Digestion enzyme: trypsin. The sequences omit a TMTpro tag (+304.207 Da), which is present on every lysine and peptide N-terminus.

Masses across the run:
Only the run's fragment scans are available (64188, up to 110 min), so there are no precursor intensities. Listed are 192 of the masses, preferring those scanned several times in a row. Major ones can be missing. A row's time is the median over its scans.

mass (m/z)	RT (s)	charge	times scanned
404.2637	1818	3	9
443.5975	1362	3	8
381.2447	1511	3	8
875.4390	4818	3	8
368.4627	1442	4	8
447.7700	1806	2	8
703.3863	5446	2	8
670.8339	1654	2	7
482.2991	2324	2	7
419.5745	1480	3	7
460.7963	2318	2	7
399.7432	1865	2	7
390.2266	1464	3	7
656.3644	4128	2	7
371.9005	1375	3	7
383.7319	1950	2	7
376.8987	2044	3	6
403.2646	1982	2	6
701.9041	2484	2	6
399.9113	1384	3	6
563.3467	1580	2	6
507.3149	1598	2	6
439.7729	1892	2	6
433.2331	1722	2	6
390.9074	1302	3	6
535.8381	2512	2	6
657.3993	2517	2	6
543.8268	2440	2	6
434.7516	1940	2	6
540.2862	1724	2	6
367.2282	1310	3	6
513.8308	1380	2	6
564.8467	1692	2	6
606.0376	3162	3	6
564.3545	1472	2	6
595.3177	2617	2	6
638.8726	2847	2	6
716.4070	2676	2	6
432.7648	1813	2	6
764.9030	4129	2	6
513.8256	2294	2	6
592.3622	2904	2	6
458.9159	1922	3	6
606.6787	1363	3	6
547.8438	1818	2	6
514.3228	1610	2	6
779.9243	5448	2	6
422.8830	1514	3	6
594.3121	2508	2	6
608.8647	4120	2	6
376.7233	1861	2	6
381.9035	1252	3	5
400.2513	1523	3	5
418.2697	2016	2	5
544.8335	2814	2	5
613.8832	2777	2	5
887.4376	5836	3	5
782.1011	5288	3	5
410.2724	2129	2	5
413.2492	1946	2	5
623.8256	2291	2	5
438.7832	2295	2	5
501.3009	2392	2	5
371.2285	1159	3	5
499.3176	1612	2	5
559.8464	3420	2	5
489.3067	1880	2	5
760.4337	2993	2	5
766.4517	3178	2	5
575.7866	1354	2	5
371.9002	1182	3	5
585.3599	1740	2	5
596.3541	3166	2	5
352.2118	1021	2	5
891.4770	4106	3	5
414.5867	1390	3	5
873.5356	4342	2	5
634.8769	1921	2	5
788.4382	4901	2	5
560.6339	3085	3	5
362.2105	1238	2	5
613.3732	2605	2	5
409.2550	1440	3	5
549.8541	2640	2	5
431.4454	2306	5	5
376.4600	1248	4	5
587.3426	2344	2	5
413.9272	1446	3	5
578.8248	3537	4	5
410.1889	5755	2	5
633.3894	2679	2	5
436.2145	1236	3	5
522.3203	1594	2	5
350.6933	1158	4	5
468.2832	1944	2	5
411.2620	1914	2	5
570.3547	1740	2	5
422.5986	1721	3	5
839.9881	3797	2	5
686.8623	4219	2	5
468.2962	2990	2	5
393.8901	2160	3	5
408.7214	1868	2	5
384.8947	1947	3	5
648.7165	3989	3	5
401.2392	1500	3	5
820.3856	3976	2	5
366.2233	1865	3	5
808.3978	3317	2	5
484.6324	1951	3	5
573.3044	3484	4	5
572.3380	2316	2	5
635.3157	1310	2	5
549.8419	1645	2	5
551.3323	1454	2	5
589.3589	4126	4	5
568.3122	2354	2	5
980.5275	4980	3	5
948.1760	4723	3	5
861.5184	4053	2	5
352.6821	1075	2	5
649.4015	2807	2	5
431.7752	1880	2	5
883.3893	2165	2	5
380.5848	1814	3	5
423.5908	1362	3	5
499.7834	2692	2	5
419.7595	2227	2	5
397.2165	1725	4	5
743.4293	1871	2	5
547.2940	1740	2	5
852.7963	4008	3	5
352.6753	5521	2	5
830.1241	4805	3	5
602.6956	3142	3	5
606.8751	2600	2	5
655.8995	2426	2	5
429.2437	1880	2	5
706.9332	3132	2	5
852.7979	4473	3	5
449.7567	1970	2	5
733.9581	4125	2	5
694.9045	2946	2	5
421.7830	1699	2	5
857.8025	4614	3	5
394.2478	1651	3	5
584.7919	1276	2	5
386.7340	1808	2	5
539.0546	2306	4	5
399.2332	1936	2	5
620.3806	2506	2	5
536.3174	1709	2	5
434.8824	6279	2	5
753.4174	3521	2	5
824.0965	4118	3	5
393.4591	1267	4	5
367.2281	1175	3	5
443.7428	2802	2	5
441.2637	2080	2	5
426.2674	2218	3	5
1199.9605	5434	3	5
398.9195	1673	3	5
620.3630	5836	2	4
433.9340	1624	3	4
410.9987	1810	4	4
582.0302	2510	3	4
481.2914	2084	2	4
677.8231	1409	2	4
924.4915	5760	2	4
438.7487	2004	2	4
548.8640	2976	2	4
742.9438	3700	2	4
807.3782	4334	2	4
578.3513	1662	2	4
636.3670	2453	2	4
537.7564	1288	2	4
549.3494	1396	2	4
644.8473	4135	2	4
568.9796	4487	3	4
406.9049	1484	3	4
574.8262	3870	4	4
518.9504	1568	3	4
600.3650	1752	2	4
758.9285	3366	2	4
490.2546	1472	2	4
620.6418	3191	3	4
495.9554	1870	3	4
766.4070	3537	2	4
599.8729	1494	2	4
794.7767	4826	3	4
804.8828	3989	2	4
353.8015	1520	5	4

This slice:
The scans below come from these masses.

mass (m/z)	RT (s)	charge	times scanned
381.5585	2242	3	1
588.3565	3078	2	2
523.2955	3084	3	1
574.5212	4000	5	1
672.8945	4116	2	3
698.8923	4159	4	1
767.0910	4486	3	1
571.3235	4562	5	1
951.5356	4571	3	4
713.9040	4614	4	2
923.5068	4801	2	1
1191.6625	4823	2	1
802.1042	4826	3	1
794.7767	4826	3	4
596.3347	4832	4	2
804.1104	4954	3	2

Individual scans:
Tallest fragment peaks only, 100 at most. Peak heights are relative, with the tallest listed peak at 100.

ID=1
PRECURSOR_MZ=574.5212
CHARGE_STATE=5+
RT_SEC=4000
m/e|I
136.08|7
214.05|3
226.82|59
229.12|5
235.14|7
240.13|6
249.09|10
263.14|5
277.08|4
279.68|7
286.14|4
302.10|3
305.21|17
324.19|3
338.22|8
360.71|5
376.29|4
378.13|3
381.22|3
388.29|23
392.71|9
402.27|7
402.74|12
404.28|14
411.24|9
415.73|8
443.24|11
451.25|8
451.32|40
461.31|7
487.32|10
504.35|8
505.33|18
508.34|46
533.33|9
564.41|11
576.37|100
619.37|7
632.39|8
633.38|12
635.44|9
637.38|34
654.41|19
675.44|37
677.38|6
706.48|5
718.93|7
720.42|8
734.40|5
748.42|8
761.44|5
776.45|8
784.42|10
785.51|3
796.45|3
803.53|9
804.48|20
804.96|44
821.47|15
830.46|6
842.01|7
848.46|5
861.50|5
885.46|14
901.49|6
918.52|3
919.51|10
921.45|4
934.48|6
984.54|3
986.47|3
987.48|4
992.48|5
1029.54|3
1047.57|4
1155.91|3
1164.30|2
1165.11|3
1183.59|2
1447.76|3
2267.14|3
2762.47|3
Labelled peaks: y1 +K = 451.32 | y2 +G = 508.34 | y3 +E = 637.38 | y4 +M(+15.99) = 784.42 | y4++ = 392.71 | y5 +T = 885.46 | y5++ = 443.24 | y6 +V = 984.54 | b1 +V = 404.28 | b2 +T = 505.33 | b3 +A = 576.37 | b4 +V = 675.44 | b5 +E = 804.48 | b7++ +AK = 654.41 | b8++ +E = 718.93 | b9++ +D = 776.45 | b10++ +G = 804.96 | b11++ +I = 861.50 | y3-H2O = 619.37 | y4-CH4SO = 720.42 | y4-CH4SO++ = 360.71 | y5-CH4SO = 821.47 | y5-CH4SO++ = 411.24 | b2-H2O = 487.32 | b10-NH3++ = 796.45 | a1 = 376.29 | VE internal = 229.12 | YV-CO internal = 235.14 | TM(+15.99) internal = 249.09 | YV internal = 263.14 | M(+15.99)E internal = 277.08 | DGI internal = 286.14 | EDG internal = 302.10 | TM(+15.99)E internal = 378.13 | AK internal = 504.35 | EAK internal = 633.38 | KED internal = 677.38 | KEDG internal = 734.40 | AKED internal = 748.42 | immonium Y = 136.08 | cleaved tag = 305.21
Top hit: VTAVEAKEDGIYVTM(+15.99)EGK
Est. probability: 0.99
Other contenders: nothing close
Probable second peptide in the scan: DLVESAPAALK, 3+, precursor 574.68. Ions: b2 = 533.33 | y2 = 564.41 | b3 = 632.39 | y3 = 635.44 | y4 = 706.48 | b4 = 761.44 | y5 = 803.53 | b5 = 848.46 | b6 = 919.51

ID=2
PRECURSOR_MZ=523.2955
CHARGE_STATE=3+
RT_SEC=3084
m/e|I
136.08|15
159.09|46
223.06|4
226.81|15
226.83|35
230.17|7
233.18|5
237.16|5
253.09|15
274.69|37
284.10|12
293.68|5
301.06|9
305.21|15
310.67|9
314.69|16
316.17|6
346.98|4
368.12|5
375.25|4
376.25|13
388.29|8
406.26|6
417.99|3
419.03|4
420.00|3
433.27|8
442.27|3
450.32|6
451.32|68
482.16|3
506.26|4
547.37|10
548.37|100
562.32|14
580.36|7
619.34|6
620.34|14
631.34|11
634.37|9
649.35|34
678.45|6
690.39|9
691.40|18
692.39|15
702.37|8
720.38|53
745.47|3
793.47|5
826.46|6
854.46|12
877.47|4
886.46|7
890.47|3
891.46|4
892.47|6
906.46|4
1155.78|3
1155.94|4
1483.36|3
Labelled peaks: y1 +K = 451.32 | y2 +P = 548.37 | y2++ = 274.69 | b1 +Q = 433.27 | b2 +E = 562.32 | b3 +S = 649.35 | b4 +A = 720.38 | b5 +W = 906.46 | b3-H2O = 631.34 | b4-H2O = 702.37 | a4 = 692.39 | immonium W = 159.09 | cleaved tag = 305.21
Top hit: QESAWNPK
Est. probability: 0.99
Other contenders: nothing close

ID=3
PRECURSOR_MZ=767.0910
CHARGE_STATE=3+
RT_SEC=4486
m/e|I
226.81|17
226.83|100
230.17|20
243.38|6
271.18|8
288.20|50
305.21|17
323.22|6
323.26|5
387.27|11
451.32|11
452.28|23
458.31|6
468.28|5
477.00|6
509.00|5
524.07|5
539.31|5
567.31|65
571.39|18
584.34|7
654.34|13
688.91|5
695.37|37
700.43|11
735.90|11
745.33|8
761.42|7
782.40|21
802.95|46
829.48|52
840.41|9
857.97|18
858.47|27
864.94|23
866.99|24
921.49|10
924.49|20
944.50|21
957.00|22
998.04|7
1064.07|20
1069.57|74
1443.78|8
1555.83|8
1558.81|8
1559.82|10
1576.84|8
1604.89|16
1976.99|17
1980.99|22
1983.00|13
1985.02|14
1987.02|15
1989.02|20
Labelled peaks: y2 +LR = 288.20 | y3 +V = 387.27 | y4 +A = 458.31 | y5 +L = 571.39 | y6 +E = 700.43 | y7 +E = 829.48 | y8 +D = 944.50 | y9++ +K = 688.91 | y11 +PM = 1604.89 | y11++ = 802.95 | y12++ +Q = 866.99 | y13++ +D = 924.49 | b1 +F = 452.28 | b2 +D = 567.31 | b3 +Q = 695.37 | b7++ = 735.90 | b9++ +EE = 864.94 | b10++ +L = 921.49 | b11++ +A = 957.00 | y2-NH3 = 271.18 | y12-H2O++ = 857.97 | y12-NH3++ = 858.47 | a2 = 539.31 | parent-NH3+++ = 761.42 | cleaved tag = 305.21
Top hit: FDQPMKDEELAVLR
Est. probability: 0.99
Other contenders: nothing close

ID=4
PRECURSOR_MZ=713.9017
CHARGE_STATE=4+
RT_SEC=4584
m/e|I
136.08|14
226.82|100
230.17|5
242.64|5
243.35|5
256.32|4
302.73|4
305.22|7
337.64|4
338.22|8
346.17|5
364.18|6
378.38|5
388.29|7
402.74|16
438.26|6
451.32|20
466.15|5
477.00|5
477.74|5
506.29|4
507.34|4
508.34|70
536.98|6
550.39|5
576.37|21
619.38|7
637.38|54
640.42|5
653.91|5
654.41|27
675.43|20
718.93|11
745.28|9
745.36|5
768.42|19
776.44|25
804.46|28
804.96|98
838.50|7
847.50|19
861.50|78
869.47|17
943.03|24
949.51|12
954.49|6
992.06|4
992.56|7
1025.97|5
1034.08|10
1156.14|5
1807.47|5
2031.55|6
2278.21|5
Compared with scan 1, the neutral mass is about 15.99 Da lighter. Recurring here: scan 1's b7++, b8++, b9++, b10++, b11++, y1, y2 and y3. Moved by the same mass: that scan's y4 to 768.42, y5 to 869.47.
Labelled peaks: y1 +K = 451.32 | y2 +G = 508.34 | y3 +E = 637.38 | y4 +M = 768.42 | y5 +T = 869.47 | b3 +VTA = 576.37 | b4 +V = 675.43 | b7++ +EAK = 654.41 | b8++ +E = 718.93 | b9++ +D = 776.44 | b10++ +G = 804.96 | b11++ +I = 861.50 | b12++ +Y = 943.03 | b13++ +V = 992.56 | y3-H2O = 619.38 | b14-H2O++ = 1034.08 | YVT internal = 364.18 | immonium Y = 136.08 | cleaved tag = 305.22
Top hit: VTAVEAKEDGIYVTMEGK
Est. probability: 0.99
Other contenders: nothing close

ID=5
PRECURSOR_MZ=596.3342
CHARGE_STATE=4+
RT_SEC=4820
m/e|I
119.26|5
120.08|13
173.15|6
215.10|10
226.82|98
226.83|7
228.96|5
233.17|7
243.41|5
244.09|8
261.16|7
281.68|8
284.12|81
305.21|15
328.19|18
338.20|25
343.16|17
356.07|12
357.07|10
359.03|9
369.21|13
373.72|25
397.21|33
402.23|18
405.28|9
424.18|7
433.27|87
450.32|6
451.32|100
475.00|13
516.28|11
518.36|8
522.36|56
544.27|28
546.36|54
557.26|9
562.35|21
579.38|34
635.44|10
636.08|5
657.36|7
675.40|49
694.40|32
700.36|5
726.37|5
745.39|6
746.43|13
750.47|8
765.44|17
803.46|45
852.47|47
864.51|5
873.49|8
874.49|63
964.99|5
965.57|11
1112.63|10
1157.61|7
Labelled peaks: y1 +K = 451.32 | y2 +Q = 579.38 | y3 +D = 694.40 | y4 +A = 765.44 | y5 +S = 852.47 | y7 +FI = 1112.63 | b1 +Q = 433.27 | b2 +I = 546.36 | b3 +E = 675.40 | b4 +A = 746.43 | b5 +G = 803.46 | b6 +A = 874.49 | b9 +PAD = 1157.61 | y2-NH3 = 562.35 | y2-NH3++ = 281.68 | a1 = 405.28 | a2 = 518.36 | LF-CO internal = 233.17 | DQ internal = 244.09 | LF internal = 261.16 | PAD internal = 284.12 | PADL internal = 397.21 | PADLF internal = 544.27 | PADLFI internal = 657.36 | immonium F = 120.08 | cleaved tag = 305.21
Top hit: QIEAGAPADLFISADQK
Est. probability: 0.99
Other contenders: nothing close

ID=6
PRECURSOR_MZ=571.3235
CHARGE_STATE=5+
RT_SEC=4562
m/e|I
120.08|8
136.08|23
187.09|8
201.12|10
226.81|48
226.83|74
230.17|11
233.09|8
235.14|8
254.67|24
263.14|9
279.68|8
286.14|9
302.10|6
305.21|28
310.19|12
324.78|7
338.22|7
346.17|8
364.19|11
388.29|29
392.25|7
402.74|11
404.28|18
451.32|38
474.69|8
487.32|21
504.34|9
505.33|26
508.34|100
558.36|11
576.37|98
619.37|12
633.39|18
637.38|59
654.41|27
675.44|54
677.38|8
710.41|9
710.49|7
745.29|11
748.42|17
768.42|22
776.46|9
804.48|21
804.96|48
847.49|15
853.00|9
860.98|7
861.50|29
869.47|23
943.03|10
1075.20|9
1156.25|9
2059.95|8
The same neutral mass as scan 4, at another charge and at about the same time. Shared peaks include scan 4's b10++, b11++, b12++, y1, y2, y3, y4 and y5.
Labelled peaks: y1 +K = 451.32 | y2 +G = 508.34 | y2++ = 254.67 | y3 +E = 637.38 | y4 +M = 768.42 | y5 +T = 869.47 | b1 +V = 404.28 | b2 +T = 505.33 | b3 +A = 576.37 | b4 +V = 675.44 | b5 +E = 804.48 | b7++ +AK = 654.41 | b9++ +ED = 776.46 | b10++ +G = 804.96 | b11++ +I = 861.50 | b12++ +Y = 943.03 | y3-H2O = 619.37 | y3-H2O++ = 310.19 | b2-H2O = 487.32 | b3-H2O = 558.36 | b11-NH3++ = 853.00 | VT internal = 201.12 | TM internal = 233.09 | YV-CO internal = 235.14 | YV internal = 263.14 | DGI internal = 286.14 | EDG internal = 302.10 | YVT-H2O internal = 346.17 | YVT internal = 364.19 | AK internal = 504.34 | EAK internal = 633.39 | KED internal = 677.38 | AKED internal = 748.42 | immonium Y = 136.08 | cleaved tag = 305.21
Top hit: VTAVEAKEDGIYVTMEGK
Est. probability: 0.99
Other contenders: nothing close

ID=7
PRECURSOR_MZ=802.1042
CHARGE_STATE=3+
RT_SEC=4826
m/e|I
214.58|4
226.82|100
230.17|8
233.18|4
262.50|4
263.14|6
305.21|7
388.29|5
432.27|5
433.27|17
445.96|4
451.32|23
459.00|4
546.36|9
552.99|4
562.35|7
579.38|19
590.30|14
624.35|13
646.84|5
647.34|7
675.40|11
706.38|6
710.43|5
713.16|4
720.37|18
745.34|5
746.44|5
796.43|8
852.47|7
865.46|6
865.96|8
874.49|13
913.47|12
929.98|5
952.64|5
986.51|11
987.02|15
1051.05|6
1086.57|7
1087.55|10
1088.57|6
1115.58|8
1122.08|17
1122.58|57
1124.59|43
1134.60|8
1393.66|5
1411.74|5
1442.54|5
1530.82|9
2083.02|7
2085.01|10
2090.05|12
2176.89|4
Labelled peaks: -
Top hit: no confident match

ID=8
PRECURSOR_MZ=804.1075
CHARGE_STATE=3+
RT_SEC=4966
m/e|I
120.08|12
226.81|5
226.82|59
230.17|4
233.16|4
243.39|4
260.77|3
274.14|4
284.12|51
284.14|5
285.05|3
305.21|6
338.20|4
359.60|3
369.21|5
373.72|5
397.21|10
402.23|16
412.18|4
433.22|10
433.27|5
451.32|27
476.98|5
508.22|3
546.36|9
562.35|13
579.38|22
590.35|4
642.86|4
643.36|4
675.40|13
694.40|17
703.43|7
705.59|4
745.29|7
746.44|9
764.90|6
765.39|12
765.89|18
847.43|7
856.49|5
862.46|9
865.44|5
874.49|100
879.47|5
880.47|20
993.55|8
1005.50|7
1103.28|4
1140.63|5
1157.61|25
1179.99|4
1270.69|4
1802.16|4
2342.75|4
Relative to scan 5, this peptide measures about 27.99 Da heavier. Shared peaks include scan 5's b2, b3, b4, b6, b9, y1, y2 and y3. Moved by the same mass: that scan's y5 to 880.47, y7 to 1140.63.
Labelled peaks: y1 +K = 451.32 | y2 +Q = 579.38 | y3 +D = 694.40 | y5 +S(+27.99)A = 880.47 | y6 +I = 993.55 | y7 +F = 1140.63 | b1 +Q = 433.27 | b2 +I = 546.36 | b3 +E = 675.40 | b4 +A = 746.44 | b6 +GA = 874.49 | b9 +PAD = 1157.61 | b10 +L = 1270.69 | y2-NH3 = 562.35 | y5-H2O = 862.46 | b6-H2O = 856.49 | PAD internal = 284.12 | PADL internal = 397.21 | immonium F = 120.08 | cleaved tag = 305.21
Top hit: QIEAGAPADLFIS(+27.99)ADQK
Est. probability: 0.85
Other contenders: nothing close

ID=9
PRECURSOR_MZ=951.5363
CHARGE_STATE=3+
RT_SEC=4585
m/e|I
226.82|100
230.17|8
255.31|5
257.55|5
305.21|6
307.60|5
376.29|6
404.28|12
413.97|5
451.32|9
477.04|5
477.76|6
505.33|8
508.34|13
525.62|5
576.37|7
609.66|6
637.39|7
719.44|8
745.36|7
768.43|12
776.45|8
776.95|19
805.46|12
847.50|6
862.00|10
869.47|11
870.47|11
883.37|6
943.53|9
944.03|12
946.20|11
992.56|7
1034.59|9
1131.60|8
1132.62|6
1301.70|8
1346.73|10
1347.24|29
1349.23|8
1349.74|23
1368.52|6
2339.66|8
Same neutral mass as scan 6, at another charge and at about the same time. Recurring here: scan 6's b2, b3, b9++, y1, y2, y3, y4 and y5.
Labelled peaks: y1 +K = 451.32 | y2 +G = 508.34 | y3 +E = 637.39 | y4 +M = 768.43 | y5 +T = 869.47 | y7 +YV = 1131.60 | y9 +GI = 1301.70 | b1 +V = 404.28 | b2 +T = 505.33 | b3 +A = 576.37 | b9++ = 776.45 | b13++ = 992.56 | a1 = 376.29 | cleaved tag = 305.21 | y5 M+1 = 870.47
Top hit: VTAVEAKEDGIYVTMEGK
Est. probability: 0.99
Other contenders: nothing close

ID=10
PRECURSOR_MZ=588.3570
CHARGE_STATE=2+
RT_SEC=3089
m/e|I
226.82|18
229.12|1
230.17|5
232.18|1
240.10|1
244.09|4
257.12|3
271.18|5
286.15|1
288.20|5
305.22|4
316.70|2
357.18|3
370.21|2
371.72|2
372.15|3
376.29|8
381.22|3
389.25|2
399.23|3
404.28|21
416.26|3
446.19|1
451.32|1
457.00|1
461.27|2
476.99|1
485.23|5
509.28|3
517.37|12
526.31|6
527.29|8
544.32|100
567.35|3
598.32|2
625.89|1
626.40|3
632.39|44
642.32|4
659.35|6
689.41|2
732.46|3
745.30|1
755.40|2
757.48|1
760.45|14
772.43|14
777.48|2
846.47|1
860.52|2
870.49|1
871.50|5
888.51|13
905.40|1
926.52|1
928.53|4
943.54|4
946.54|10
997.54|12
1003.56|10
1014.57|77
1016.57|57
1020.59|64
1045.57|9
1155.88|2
Labelled peaks: y2 +IR = 288.20 | y3 +Q = 416.26 | y4 +Q = 544.32 | y5 +D = 659.35 | y6 +L = 772.43 | b1 +V = 404.28 | b2 +L = 517.37 | b3 +D = 632.39 | b4 +Q = 760.45 | b5 +Q = 888.51 | y2-NH3 = 271.18 | y3-NH3 = 399.23 | y4-H2O = 526.31 | y4-NH3 = 527.29 | y5-NH3 = 642.32 | y6-NH3 = 755.40 | a1 = 376.29 | a4 = 732.46 | a5 = 860.52 | LD internal = 229.12 | DQ internal = 244.09 | QQ internal = 257.12 | LDQ internal = 357.18 | QQI internal = 370.21 | DQQ internal = 372.15 | LDQQ internal = 485.23 | cleaved tag = 305.22
Top hit: VLDQQIR
Est. probability: 0.95
Other contenders: nothing close

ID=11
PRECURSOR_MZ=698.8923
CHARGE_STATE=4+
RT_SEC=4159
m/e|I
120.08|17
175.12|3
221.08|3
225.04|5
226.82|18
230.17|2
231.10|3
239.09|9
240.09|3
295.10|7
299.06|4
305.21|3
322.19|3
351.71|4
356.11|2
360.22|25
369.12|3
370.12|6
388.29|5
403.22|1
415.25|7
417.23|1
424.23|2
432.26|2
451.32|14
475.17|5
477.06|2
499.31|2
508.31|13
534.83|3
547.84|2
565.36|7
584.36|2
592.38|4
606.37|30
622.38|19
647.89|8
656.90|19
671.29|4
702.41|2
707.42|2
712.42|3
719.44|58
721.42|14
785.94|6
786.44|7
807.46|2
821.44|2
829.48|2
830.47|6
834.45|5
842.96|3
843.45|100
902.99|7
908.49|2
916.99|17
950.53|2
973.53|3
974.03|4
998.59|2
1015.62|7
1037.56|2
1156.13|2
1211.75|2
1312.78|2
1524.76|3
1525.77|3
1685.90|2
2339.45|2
Labelled peaks: y1 +K = 451.32 | y2 +N = 565.36 | y3 +G = 622.38 | y4 +P = 719.44 | y4++ = 360.22 | b7 = 1015.62 | b7++ = 508.31 | b9 +PV = 1211.75 | b9++ = 606.37 | b10 +T = 1312.78 | b10++ = 656.90 | b11++ +E = 721.42 | b12++ +E = 785.94 | b13 +D = 1685.90 | b13++ = 843.45 | b14++ +F = 916.99 | b15++ +L = 973.53 | b16++ +Q = 1037.56 | y4-NH3 = 702.41 | y4-NH3++ = 351.71 | y5-NH3 = 830.47 | b7-NH3 = 998.59 | b7-H2O++ = 499.31 | b8-H2O++ = 547.84 | b10-H2O++ = 647.89 | b11-H2O++ = 712.42 | b13-H2O++ = 834.45 | TE internal = 231.10 | TEED internal = 475.17 | PVTEED internal = 671.29 | immonium F = 120.08 | cleaved tag = 305.21 | b12++ M+1 = 786.44 | b15++ M+1 = 974.03
Top hit: RVTPVGTPVTEEDFLQPGNK
Est. probability: 0.99
Other contenders: nothing close

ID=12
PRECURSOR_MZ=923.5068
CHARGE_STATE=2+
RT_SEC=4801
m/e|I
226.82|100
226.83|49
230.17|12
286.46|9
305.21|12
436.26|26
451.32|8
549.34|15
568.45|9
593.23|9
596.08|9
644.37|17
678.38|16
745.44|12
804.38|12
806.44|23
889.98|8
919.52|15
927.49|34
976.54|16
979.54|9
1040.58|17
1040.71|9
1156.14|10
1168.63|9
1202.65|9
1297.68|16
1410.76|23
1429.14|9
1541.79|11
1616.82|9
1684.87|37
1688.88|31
Labelled peaks: y5 = 644.37 | y8 +GPE = 927.49 | y9 +L = 1040.58 | y10 +Q = 1168.63 | y11 +E = 1297.68 | y12 +L = 1410.76 | b1 +M = 436.26 | b2 +L = 549.34 | b3 +E = 678.38 | b4 +Q = 806.44 | b5 +L = 919.52 | b6 +G = 976.54 | b8 +PE = 1202.65 | cleaved tag = 305.21
Top hit: MLEQLGPELVQER
Est. probability: 0.50
Other contenders: MIEQLGPELVQER - 0.50
The sequence fits with Ile and with Leu.

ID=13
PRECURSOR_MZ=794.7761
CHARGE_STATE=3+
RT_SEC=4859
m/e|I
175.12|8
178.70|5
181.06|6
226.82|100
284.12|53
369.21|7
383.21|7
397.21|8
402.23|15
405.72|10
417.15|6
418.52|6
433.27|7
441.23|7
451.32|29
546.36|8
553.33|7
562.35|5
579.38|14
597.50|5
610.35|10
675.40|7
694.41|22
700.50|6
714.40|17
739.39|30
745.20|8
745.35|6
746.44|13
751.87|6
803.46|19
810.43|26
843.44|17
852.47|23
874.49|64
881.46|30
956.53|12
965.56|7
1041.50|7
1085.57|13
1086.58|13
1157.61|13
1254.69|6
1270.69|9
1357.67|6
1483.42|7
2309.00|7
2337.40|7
The same neutral mass as scan 5, in a different charge state. Recurring here: scan 5's b4, b5, b6, b9, y1, y2, y3 and y5.
Labelled peaks: y1 +K = 451.32 | y2 +Q = 579.38 | y3 +D = 694.41 | y5 +SA = 852.47 | y6 +I = 965.56 | b1 +Q = 433.27 | b2 +I = 546.36 | b3 +E = 675.40 | b4 +A = 746.44 | b5 +G = 803.46 | b6 +A = 874.49 | b9 +PAD = 1157.61 | b10 +L = 1270.69 | y2-NH3 = 562.35 | y13-NH3++ = 810.43 | PAD internal = 284.12 | PADL internal = 397.21
Top hit: QIEAGAPADLFISADQK
Est. probability: 0.99
Other contenders: nothing close

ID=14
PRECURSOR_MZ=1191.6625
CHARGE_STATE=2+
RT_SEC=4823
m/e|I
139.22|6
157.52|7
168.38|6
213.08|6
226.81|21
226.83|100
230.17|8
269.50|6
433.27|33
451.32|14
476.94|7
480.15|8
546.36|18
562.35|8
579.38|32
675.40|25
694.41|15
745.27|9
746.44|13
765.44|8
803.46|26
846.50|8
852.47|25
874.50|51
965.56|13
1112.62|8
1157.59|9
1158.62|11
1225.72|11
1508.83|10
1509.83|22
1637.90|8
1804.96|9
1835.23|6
The same neutral mass as scan 5, in a different charge state and at about the same time. Recurring here: scan 5's b5, b6, y1, y2, y3, y4, y5 and y7.
Labelled peaks: y1 +K = 451.32 | y2 +Q = 579.38 | y3 +D = 694.41 | y4 +A = 765.44 | y5 +S = 852.47 | y6 +I = 965.56 | y7 +F = 1112.62 | y8 +L = 1225.72 | y11 +PAD = 1508.83 | b1 +Q = 433.27 | b2 +I = 546.36 | b3 +E = 675.40 | b4 +A = 746.44 | b5 +G = 803.46 | b6 +A = 874.50 | y2-NH3 = 562.35 | a6 = 846.50
Top hit: QIEAGAPADLFISADQK
Est. probability: 0.99
Other contenders: nothing close

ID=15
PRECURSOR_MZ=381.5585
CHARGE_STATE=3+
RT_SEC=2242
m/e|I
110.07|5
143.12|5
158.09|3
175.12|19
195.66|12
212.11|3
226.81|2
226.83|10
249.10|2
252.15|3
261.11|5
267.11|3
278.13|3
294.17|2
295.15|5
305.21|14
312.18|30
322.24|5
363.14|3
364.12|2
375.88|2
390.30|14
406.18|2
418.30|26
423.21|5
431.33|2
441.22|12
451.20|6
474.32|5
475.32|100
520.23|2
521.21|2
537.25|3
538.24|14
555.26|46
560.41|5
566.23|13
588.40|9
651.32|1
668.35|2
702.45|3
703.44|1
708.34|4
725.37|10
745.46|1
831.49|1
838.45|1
Labelled peaks: y1 +R = 175.12 | y2 +H = 312.18 | y3 +E = 441.22 | y4 +N = 555.26 | y4++ = 278.13 | y5 +I = 668.35 | y6 +G = 725.37 | b1 +I = 418.30 | b2 +G = 475.32 | b3 +I = 588.40 | b4 +N = 702.45 | b5 +E = 831.49 | y1-NH3 = 158.09 | y2-H2O = 294.17 | y2-NH3 = 295.15 | y3-H2O = 423.21 | y3-H2O++ = 212.11 | y4-H2O = 537.25 | y4-NH3 = 538.24 | y5-NH3 = 651.32 | y6-NH3 = 708.34 | a1 = 390.30 | a3 = 560.41 | parent-NH3+++ = 375.88 | EH-H2O internal = 249.10 | EH internal = 267.11 | immonium H = 110.07 | cleaved tag = 305.21
Top hit: IGINEHR
Est. probability: 0.99
Other contenders: nothing close

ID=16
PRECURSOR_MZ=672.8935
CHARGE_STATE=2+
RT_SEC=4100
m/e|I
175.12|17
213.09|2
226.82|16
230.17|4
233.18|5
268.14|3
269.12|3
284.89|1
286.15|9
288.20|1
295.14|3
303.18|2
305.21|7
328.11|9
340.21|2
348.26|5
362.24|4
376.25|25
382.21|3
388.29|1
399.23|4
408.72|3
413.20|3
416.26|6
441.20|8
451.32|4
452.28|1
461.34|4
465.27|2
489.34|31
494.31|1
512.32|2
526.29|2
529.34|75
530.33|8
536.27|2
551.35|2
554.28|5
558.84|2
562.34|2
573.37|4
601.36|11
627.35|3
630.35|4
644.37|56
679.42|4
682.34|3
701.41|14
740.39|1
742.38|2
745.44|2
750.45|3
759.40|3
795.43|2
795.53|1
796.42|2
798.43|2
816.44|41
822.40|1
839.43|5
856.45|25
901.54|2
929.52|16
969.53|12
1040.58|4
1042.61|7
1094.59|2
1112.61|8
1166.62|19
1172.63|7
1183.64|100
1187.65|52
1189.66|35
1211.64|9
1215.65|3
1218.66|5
Labelled peaks: y1 +R = 175.12 | y2 +Q = 303.18 | y3 +L = 416.26 | y4 +L = 529.34 | y5 +D = 644.37 | y6 +D = 759.40 | y7 +P = 856.45 | y8 +L = 969.53 | b1 +A = 376.25 | b2 +L = 489.34 | b4 +PD = 701.41 | b5 +D = 816.44 | b6 +L = 929.52 | b7 +L = 1042.61 | y2-NH3 = 286.15 | y3-NH3 = 399.23 | y4-NH3 = 512.32 | y5-NH3 = 627.35 | y6-NH3 = 742.38 | y7-NH3 = 839.43 | b5-H2O = 798.43 | a1 = 348.26 | a2 = 461.34 | PD internal = 213.09 | PDD internal = 328.11 | LPDD internal = 441.20 | PDDLL internal = 554.28 | PDDLLQ internal = 682.34 | cleaved tag = 305.21
Top hit: ALPDDLLQR
Est. probability: 0.99
Other contenders: nothing close

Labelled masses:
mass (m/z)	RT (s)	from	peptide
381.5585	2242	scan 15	IGINEHR
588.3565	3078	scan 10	VLDQQIR
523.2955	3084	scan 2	QESAWNPK
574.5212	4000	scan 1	VTAVEAKEDGIYVTM(+15.99)EGK
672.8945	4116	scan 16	ALPDDLLQR
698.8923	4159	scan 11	RVTPVGTPVTEEDFLQPGNK
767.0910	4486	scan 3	FDQPMKDEELAVLR
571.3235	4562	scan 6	VTAVEAKEDGIYVTMEGK
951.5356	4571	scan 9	VTAVEAKEDGIYVTMEGK
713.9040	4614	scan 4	VTAVEAKEDGIYVTMEGK
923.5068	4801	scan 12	MLEQLGPELVQER (I or L uncertain)
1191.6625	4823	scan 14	QIEAGAPADLFISADQK
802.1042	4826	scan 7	no label
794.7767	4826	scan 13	QIEAGAPADLFISADQK
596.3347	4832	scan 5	QIEAGAPADLFISADQK
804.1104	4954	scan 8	QIEAGAPADLFIS(+27.99)ADQK